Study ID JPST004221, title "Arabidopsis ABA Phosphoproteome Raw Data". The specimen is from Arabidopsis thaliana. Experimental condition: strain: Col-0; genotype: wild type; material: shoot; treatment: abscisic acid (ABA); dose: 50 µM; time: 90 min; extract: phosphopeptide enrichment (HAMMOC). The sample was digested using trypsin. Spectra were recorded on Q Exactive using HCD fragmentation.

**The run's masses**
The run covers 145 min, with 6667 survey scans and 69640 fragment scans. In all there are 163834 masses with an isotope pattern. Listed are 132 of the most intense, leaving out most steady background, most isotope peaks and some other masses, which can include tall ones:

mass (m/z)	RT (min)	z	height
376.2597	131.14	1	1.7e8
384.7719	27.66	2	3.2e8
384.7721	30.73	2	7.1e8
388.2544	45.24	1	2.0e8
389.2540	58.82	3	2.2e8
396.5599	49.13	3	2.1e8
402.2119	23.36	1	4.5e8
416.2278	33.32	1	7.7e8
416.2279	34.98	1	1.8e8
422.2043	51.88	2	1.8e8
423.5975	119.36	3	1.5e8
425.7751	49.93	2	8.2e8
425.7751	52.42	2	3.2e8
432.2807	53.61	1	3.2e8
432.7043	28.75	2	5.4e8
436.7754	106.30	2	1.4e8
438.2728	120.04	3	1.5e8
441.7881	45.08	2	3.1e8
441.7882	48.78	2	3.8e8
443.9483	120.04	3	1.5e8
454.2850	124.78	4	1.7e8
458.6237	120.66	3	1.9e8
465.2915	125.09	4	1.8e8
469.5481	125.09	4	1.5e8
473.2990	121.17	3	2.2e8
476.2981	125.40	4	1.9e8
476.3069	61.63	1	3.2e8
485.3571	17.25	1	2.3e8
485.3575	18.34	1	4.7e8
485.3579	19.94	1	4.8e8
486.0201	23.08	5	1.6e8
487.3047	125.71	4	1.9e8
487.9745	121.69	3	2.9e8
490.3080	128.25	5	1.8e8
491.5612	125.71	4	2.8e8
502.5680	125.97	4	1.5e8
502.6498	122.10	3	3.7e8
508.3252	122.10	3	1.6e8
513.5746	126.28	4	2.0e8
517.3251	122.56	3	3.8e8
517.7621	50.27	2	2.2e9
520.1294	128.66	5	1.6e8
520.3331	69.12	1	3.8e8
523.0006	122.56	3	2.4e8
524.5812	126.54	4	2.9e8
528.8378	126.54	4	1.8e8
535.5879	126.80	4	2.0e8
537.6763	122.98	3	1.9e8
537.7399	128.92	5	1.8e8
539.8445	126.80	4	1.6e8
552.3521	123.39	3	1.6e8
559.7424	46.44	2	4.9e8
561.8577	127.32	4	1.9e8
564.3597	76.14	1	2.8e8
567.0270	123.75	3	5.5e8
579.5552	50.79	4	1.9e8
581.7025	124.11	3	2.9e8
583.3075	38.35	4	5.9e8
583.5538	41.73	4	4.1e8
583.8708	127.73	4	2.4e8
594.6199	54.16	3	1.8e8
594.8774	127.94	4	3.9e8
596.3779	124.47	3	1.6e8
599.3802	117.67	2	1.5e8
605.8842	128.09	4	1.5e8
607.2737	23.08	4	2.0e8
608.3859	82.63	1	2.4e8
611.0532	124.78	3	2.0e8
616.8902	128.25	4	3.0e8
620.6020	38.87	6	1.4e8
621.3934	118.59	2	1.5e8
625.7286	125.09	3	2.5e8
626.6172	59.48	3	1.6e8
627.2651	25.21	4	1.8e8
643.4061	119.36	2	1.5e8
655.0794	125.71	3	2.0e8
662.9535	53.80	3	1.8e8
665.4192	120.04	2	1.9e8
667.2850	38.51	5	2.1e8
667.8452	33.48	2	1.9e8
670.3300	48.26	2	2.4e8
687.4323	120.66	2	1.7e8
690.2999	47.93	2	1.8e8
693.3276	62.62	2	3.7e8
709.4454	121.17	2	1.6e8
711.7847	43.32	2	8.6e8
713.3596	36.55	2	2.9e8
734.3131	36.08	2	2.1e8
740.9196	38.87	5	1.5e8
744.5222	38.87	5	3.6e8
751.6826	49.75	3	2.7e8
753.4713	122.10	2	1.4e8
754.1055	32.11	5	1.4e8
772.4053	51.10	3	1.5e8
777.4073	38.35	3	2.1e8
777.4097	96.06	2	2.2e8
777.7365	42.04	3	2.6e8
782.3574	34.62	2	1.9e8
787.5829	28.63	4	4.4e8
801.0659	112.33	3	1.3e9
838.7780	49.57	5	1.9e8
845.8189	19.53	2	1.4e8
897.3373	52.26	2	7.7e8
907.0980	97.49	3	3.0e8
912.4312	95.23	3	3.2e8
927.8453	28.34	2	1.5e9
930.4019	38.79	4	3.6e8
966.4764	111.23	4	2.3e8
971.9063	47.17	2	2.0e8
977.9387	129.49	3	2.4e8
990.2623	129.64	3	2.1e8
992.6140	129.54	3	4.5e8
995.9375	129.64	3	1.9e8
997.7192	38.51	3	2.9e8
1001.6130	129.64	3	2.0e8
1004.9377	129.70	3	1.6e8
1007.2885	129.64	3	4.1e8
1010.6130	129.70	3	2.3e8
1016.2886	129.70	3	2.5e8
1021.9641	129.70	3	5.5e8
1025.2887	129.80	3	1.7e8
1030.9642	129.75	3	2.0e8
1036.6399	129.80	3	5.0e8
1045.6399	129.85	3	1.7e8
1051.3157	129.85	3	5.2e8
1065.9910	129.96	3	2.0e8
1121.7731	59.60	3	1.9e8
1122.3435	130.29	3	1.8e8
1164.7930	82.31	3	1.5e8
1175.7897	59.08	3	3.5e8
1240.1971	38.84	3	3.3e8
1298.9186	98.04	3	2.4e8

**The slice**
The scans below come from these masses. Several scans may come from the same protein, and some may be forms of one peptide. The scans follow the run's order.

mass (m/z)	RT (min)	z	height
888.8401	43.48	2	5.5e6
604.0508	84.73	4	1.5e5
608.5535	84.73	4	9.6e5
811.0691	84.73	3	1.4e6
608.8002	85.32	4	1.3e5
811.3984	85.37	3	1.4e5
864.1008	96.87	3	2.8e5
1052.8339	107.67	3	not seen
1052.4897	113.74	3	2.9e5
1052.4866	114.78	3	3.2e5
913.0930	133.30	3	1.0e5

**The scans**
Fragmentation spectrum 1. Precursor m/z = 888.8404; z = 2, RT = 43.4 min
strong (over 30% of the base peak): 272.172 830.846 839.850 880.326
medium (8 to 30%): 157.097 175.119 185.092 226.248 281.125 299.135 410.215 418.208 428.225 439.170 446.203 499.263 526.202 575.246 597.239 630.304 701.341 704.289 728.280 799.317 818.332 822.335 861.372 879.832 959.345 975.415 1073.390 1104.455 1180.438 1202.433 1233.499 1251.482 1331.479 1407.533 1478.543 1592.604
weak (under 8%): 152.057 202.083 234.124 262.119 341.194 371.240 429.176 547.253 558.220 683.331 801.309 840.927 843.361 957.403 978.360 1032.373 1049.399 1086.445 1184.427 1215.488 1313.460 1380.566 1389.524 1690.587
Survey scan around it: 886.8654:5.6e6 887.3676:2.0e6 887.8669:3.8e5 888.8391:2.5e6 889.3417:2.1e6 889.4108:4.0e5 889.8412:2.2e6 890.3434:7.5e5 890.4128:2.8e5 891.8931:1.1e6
Ions assigned:
175.119 y1
272.172 y2
439.170 y3
526.202 y4
597.239 y5
728.280 y6
799.317 y7
959.345 y8
1073.390 y9
1202.433 y10
1331.479 y11
1478.543 y12
185.092 b2
299.135 b3
446.203 b4
575.246 b5
704.289 b6
818.332 b7
978.360 b8
1049.399 b9
1180.438 b10
1251.482 b11
341.194 y3-98
428.225 y4-98
499.263 y5-98
630.304 y6-98
701.341 y7-98
861.372 y8-98
975.415 y9-98
1104.455 y10-98
1184.427 y10-18
1233.499 y11-98
1313.460 y11-18
1380.566 y12-98
281.125 b3-18
429.176 b4-17
558.220 b5-17
801.309 b7-17
1032.373 b9-17
1407.533 b13-98
157.097 a2
418.208 a4
547.253 a5
839.850 precursor-98^2
879.832 precursor-18^2
880.326 precursor-17^2
202.083 int(SN)
234.124 int(NF-28)
262.119 int(NF)
Matches:
* PSNFEENC(cam)AMASS(ph)PR, highly likely, 90%

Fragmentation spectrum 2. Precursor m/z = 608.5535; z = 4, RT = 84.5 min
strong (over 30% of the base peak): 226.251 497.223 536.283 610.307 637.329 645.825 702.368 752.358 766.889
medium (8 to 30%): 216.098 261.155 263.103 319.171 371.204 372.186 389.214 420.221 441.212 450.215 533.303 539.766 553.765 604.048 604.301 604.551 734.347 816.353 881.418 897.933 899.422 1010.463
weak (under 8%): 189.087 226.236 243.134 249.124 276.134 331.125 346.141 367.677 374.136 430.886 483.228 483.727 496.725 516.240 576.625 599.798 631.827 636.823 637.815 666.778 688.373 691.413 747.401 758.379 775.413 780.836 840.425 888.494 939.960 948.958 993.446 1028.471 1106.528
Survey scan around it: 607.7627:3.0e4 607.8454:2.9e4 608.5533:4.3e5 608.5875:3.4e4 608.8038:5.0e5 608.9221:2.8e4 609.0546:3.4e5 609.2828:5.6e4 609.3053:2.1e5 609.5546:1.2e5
Ions assigned:
261.155 y2
389.214 y3
536.283 y4
637.329 y5
319.171 y5^2
752.358 y6
899.422 y7
450.215 y7^2
1028.471 y8
216.098 b2
331.125 b3
516.240 b5
993.446 b9
497.223 b9^2
1106.528 b10
553.765 b10^2
610.307 b11^2
645.825 b12^2
430.886 b12^3
702.368 b13^2
766.889 b14^2
840.425 b15^2
897.933 b16^2
371.204 y3-18
372.186 y3-17
734.347 y6-18
367.677 y6-18^2
881.418 y7-18
441.212 y7-18^2
1010.463 y8-18
636.823 b12-18^2
758.379 b14-17^2
604.048 precursor-18^4
604.301 precursor-17^4
243.134 int(IE)
249.124 int(TF)
263.103 int(FD)
276.134 int(FQ)
604.551 precursor-17^4 13C
Matches:
* TNDGKPENHILAIEFDTFQNK, almost certain, 99%

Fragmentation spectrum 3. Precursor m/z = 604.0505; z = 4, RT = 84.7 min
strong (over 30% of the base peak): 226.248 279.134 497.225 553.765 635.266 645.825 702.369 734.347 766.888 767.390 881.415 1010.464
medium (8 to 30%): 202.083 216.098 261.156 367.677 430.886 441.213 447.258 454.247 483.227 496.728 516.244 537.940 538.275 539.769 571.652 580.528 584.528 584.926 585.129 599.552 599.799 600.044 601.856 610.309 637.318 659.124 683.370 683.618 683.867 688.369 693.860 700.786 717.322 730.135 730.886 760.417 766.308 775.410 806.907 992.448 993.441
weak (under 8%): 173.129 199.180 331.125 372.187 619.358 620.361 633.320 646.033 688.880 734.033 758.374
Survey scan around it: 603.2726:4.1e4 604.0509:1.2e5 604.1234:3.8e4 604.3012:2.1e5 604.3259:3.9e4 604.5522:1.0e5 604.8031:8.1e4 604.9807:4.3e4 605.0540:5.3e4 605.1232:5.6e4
Against scan 2, this peptide measures about 18.01 Da lighter. Recurring here: scan 2's b9^2, b10^2, b11^2, b12^2, b12^3, b13^2, b14^2 and y2. Shifted by that mass, divided by the ion's charge: scan 2's y6 to 734.347, y7 to 881.415, y7^2 to 441.213, y8 to 1010.464.
Ions assigned:
261.156 y2
734.347 y6
367.677 y6^2
881.415 y7
441.213 y7^2
1010.464 y8
633.320 y16^3
216.098 b2
331.125 b3
516.244 b5
993.441 b9
497.225 b9^2
553.765 b10^2
610.309 b11^2
645.825 b12^2
430.886 b12^3
702.369 b13^2
766.888 b14^2
372.187 y3-17
717.322 y6-17
992.448 y8-18
496.728 y8-18^2
637.318 b12-17^2
693.860 b13-17^2
758.374 b14-17^2
599.552 precursor-18^4
599.799 precursor-17^4
767.390 b14^2 13C
Matches:
* TNDGKPENHILAIEFDT(-h2o)FQNK, about even, 60%
* TNDGKPENHILAIEFD(-h2o)TFQNK, less likely, 30%

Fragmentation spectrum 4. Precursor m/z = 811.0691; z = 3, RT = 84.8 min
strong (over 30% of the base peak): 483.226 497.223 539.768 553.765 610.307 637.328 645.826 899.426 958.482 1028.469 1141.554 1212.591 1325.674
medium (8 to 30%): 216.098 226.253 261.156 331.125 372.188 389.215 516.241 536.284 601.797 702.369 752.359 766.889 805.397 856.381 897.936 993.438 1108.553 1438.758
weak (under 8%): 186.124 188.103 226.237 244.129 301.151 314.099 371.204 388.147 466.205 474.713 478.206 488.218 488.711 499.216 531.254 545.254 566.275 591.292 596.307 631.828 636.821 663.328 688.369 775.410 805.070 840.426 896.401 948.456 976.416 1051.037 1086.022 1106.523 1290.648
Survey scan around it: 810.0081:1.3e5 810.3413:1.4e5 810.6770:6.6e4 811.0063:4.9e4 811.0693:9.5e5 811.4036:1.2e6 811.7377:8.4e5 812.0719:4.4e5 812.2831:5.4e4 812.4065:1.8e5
The same neutral mass as scan 2, in a different charge state and at about the same time. The peaks in common include that scan's b16^2, y2, y3, y4, y5, y6, y7 and y8.
Ions assigned:
261.156 y2
389.215 y3
536.284 y4
637.328 y5
752.359 y6
899.426 y7
1028.469 y8
1141.554 y9
1212.591 y10
1325.674 y11
1438.758 y12
958.482 y16^2
1051.037 y18^2
1108.553 y19^2
216.098 b2
331.125 b3
388.147 b4
516.241 b5
856.381 b8
993.438 b9
497.223 b9^2
1106.523 b10
553.765 b10^2
610.307 b11^2
1290.648 b12
645.826 b12^2
702.369 b13^2
766.889 b14^2
840.426 b15^2
897.936 b16^2
948.456 b17^2
1086.022 b19^2
244.129 y2-17
371.204 y3-18
372.188 y3-17
314.099 b3-17
499.216 b5-17
976.416 b9-17
488.218 b9-18^2
488.711 b9-17^2
545.254 b10-17^2
601.797 b11-17^2
636.821 b12-18^2
188.103 a2
805.070 precursor-18^3
805.397 precursor-17^3
186.124 int(GK)
301.151 int(DGK)
478.206 int(PENH)
591.292 int(PENHI)
Matches:
* TNDGKPENHILAIEFDTFQNK, almost certain, 99%

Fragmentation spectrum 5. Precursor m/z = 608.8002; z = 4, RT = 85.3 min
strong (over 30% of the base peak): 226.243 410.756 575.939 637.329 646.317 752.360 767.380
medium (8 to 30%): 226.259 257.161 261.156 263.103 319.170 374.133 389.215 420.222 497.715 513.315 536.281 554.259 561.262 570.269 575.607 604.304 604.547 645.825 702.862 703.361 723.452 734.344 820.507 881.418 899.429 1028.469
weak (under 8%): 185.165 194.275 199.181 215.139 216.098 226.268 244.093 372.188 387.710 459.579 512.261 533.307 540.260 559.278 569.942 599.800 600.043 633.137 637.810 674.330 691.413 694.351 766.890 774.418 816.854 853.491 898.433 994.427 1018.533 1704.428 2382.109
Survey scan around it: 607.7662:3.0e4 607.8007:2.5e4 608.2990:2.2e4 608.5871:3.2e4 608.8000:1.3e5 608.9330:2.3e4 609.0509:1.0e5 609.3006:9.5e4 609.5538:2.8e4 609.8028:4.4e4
Compared with scan 4, the neutral mass is about 0.99 Da heavier. Shared peaks include scan 4's b2, y2, y3, y4, y5, y6, y7 and y8. Moved by the same mass, divided by the ion's charge: that scan's b9 to 994.427, b9^2 to 497.715, b10^2 to 554.259, b12^2 to 646.317, b13^2 to 702.862.
Ions assigned:
261.156 y2
389.215 y3
536.281 y4
637.329 y5
319.170 y5^2
752.360 y6
899.429 y7
1028.469 y8
216.098 b2
994.427 b9
497.715 b9^2
554.259 b10^2
646.317 b12^2
702.862 b13^2
767.380 b14^2
898.433 b16^2
372.188 y3-17
734.344 y6-18
881.418 y7-18
637.810 b12-17^2
694.351 b13-17^2
604.304 precursor-18^4
604.547 precursor-17^4
263.103 int(FD)
703.361 b13^2 13C
Matches:
* TNDGKPEN(deam)HILAIEFDTFQNK, more likely than not, 80%
* TN(deam)DGKPENHILAIEFDTFQNK, less likely, 10%

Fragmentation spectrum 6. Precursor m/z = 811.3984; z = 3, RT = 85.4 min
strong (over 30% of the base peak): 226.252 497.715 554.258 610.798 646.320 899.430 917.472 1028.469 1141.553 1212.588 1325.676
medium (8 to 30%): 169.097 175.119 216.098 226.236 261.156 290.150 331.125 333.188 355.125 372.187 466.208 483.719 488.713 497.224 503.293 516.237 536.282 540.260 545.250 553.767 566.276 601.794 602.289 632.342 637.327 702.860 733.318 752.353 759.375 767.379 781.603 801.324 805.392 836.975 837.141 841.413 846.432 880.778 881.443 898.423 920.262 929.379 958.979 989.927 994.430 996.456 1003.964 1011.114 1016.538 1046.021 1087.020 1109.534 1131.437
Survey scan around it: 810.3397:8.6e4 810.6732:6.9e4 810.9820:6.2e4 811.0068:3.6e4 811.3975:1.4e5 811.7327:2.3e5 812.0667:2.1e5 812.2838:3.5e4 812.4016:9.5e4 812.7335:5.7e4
Against scan 4, this peptide measures about 0.99 Da heavier. The peaks in common include that scan's y4, y5, y6, y7, y8, y9, y10 and y11. Shifted by that mass, divided by the ion's charge: scan 4's b9 to 994.430, b9^2 to 497.715, b10^2 to 554.258, b11^2 to 610.798, b12^2 to 646.320.
Ions assigned:
261.156 y2
536.282 y4
637.327 y5
752.353 y6
899.430 y7
1028.469 y8
1141.553 y9
1212.588 y10
1325.676 y11
958.979 y16^2
216.098 b2
331.125 b3
516.237 b5
994.430 b9
497.715 b9^2
554.258 b10^2
610.798 b11^2
646.320 b12^2
702.860 b13^2
767.379 b14^2
898.423 b16^2
372.187 y3-17
488.713 b9-18^2
545.250 b10-18^2
601.794 b11-18^2
602.289 b11-17^2
805.392 precursor-18^3
Matches:
* TNDGKPEN(deam)HILAIEFDTFQNK, highly likely, 90%

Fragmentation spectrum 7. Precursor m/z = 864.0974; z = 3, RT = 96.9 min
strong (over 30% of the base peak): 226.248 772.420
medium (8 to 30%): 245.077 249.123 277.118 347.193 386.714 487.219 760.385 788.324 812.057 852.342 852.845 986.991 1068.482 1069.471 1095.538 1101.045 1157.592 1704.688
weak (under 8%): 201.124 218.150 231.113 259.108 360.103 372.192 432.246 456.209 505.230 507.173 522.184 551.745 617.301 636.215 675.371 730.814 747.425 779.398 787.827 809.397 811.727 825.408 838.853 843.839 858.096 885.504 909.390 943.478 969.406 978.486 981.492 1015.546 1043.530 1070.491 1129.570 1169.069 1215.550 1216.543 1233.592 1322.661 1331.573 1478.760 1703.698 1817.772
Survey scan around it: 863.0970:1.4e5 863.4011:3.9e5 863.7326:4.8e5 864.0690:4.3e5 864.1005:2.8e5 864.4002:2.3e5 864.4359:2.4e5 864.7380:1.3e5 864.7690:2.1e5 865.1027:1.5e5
Ions assigned:
347.193 y3
747.425 y7
981.492 y9
1095.538 y10
1322.661 y12
1478.760 y14
943.478 y18^2
986.991 y19^2
1043.530 y20^2
1101.045 y21^2
1157.592 y22^2
277.118 b2
505.230 b4
978.486 y19-17^2
259.108 b2-18
372.192 b3-18
487.219 b4-18
249.123 a2
858.096 precursor-18^3
Matches:
* EFLDISGNHVGVNINSM(ox)TSLVAEK, highly likely, 90%

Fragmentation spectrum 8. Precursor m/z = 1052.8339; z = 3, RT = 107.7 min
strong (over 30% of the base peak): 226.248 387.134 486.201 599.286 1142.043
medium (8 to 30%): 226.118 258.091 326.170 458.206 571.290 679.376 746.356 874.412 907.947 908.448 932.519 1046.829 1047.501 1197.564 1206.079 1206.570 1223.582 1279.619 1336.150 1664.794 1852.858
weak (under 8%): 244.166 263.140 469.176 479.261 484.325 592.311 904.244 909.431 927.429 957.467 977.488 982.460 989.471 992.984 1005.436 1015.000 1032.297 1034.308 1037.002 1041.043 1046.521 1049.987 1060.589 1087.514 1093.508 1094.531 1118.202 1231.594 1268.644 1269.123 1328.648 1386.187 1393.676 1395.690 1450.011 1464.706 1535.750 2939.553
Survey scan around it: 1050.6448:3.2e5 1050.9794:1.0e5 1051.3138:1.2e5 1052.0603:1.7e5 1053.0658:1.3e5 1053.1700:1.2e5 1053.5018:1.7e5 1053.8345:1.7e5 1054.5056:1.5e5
Ions assigned:
592.311 y5
957.467 y8
1223.582 y10
1393.676 y12
1464.706 y13
1535.750 y14
1664.794 y15
1852.858 y17
1093.508 y20^2
1142.043 y21^2
1206.079 y22^2
1279.619 y23^2
1336.150 y24^2
258.091 b2
387.134 b3
486.201 b4
599.286 b5
746.356 b6
874.412 b7
1197.564 y22-17^2
458.206 a4
571.290 a5
1046.829 precursor-18^3
226.118 int(QP)
326.170 int(PEV)
1206.570 y22^2 13C
Matches:
* C(cam)PEVLFQPSFVGMEAAGIHETTYNSIMK, almost certain, 98%

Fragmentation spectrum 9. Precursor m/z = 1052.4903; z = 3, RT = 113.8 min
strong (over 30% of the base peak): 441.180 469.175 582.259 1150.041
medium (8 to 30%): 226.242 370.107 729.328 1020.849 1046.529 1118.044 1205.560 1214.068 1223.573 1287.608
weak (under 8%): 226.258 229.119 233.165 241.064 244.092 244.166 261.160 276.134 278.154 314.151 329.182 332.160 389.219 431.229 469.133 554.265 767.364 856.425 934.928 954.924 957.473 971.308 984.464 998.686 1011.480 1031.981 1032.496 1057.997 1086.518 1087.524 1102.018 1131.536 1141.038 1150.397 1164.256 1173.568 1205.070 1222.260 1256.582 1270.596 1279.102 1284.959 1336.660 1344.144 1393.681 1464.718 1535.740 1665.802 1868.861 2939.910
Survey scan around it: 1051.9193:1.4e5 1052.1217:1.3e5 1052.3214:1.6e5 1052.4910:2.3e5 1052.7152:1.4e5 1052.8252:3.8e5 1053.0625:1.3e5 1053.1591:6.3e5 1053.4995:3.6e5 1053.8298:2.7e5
Against scan 8, this peptide measures about 1.03 Da lighter. Recurring here: that scan's y8, y10, y12, y13 and y14.
Ions assigned:
278.154 y2
856.425 y7
957.473 y8
1086.518 y9
1223.573 y10
1336.660 y11
1393.681 y12
1464.718 y13
1535.740 y14
1868.861 y17
934.928 y17^2
984.464 y18^2
1057.997 y19^2
1150.041 y21^2
1214.068 y22^2
1344.144 y24^2
241.064 b2
370.107 b3
469.175 b4
582.259 b5
729.328 b6
1287.608 b11
1205.560 y10-18
1118.044 y21-64^2
1141.038 y21-18^2
1205.070 y22-18^2
1279.102 y23-17^2
441.180 a4
554.265 a5
229.119 int(EV)
233.165 int(LF-28)
261.160 int(LF)
276.134 int(FQ)
314.151 int(PSF-18)
332.160 int(PSF)
389.219 int(LFQ)
431.229 int(PSFV)
1087.524 y9 13C
Matches:
* C(pyrocam)PEVLFQPSFVGM(ox)EAAGIHETTYNSIMK, more likely than not, 75%
* anything else, less likely, 25%

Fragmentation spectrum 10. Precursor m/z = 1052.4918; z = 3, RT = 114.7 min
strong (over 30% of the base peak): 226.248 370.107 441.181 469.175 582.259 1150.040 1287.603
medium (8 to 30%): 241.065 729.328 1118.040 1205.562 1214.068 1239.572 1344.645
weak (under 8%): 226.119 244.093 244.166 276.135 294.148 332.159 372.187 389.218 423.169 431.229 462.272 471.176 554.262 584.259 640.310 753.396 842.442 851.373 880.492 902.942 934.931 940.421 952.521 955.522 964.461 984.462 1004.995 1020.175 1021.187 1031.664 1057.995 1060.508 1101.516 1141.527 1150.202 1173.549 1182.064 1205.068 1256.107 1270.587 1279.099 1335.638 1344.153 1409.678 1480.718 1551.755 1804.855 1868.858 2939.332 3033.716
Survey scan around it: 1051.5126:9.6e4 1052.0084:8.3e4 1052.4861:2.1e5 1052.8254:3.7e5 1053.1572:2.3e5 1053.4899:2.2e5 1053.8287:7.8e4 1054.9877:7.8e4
Ions assigned:
294.148 y2
1239.572 y10
1409.678 y12
1480.718 y13
1551.755 y14
1868.858 y17
934.931 y17^2
984.462 y18^2
1057.995 y19^2
1101.516 y20^2
1150.040 y21^2
1214.068 y22^2
1344.153 y24^2
241.065 b2
370.107 b3
469.175 b4
582.259 b5
729.328 b6
1287.603 b11
1344.645 b12
1335.638 y11-17
1804.855 y17-64
1118.040 y21-64^2
1141.527 y21-17^2
1182.064 y22-64^2
1205.068 y22-18^2
1205.562 y22-17^2
1279.099 y23-17^2
1270.587 b11-17
441.181 a4
554.262 a5
226.119 int(QP)
276.135 int(FQ)
332.159 int(PSF)
389.218 int(LFQ)
431.229 int(PSFV)
Matches:
* C(pyrocam)PEVLFQPSFVGMEAAGIHETTYNSIM(ox)K, more likely than not, 75%
* anything else, less likely, 25%

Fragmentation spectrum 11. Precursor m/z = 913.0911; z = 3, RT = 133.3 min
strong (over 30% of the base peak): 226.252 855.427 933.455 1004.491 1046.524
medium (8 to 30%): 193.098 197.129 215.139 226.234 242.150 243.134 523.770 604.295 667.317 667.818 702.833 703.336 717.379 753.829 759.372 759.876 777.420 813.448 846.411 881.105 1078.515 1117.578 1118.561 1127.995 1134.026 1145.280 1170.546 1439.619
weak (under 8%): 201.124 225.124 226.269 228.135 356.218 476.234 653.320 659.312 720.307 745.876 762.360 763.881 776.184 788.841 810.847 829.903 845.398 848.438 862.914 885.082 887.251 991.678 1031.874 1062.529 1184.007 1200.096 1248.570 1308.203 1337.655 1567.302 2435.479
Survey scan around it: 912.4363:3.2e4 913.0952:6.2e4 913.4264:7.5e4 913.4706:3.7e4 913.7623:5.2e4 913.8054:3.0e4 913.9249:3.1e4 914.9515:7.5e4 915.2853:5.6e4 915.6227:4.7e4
Ions assigned:
476.234 y4
604.295 y5
717.379 y6
933.455 y8
1004.491 y9
1117.578 y10
1337.655 y12
243.134 b2
356.218 b3
810.847 b13^2
1078.515 y19-98^2
225.124 b2-18
1439.619 b12-18
720.307 b12-18^2
215.139 a2
Matches:
* EILQS(ph)ESFKEEGYLASELQEAEK, about even, 60%
* EILQSES(ph)FKEEGYLASELQEAEK, less likely, 35%

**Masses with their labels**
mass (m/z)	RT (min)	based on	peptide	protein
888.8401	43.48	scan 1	PSNFEENC(cam)AMASS(ph)PR	PIN3
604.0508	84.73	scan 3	TNDGKPENHILAIEFDT(-h2o)FQNK (site uncertain)	At3g16530
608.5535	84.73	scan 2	TNDGKPENHILAIEFDTFQNK	At3g16530
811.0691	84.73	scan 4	TNDGKPENHILAIEFDTFQNK	At3g16530
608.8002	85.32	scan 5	TNDGKPEN(deam)HILAIEFDTFQNK (site uncertain)	At3g16530
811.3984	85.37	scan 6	TNDGKPEN(deam)HILAIEFDTFQNK	At3g16530
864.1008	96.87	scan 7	EFLDISGNHVGVNINSM(ox)TSLVAEK	At3g16530
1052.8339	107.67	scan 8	C(cam)PEVLFQPSFVGMEAAGIHETTYNSIMK	ACT8 (or a close relative)
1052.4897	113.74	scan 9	C(pyrocam)PEVLFQPSFVGM(ox)EAAGIHETTYNSIMK (uncertain)	ACT8 (or a close relative), if the peptide is right
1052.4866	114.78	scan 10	C(pyrocam)PEVLFQPSFVGMEAAGIHETTYNSIM(ox)K (uncertain)	ACT8 (or a close relative), if the peptide is right
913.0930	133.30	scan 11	EILQS(ph)ESFKEEGYLASELQEAEK (site uncertain)	PATL2

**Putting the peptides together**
- Scans 2, 3, 4, 5, 6 and 7: 2 peptides of Lectin-like protein At3g16530 (At3g16530, Q9LK72). These scans cover residues 131-175 of its 276 residues.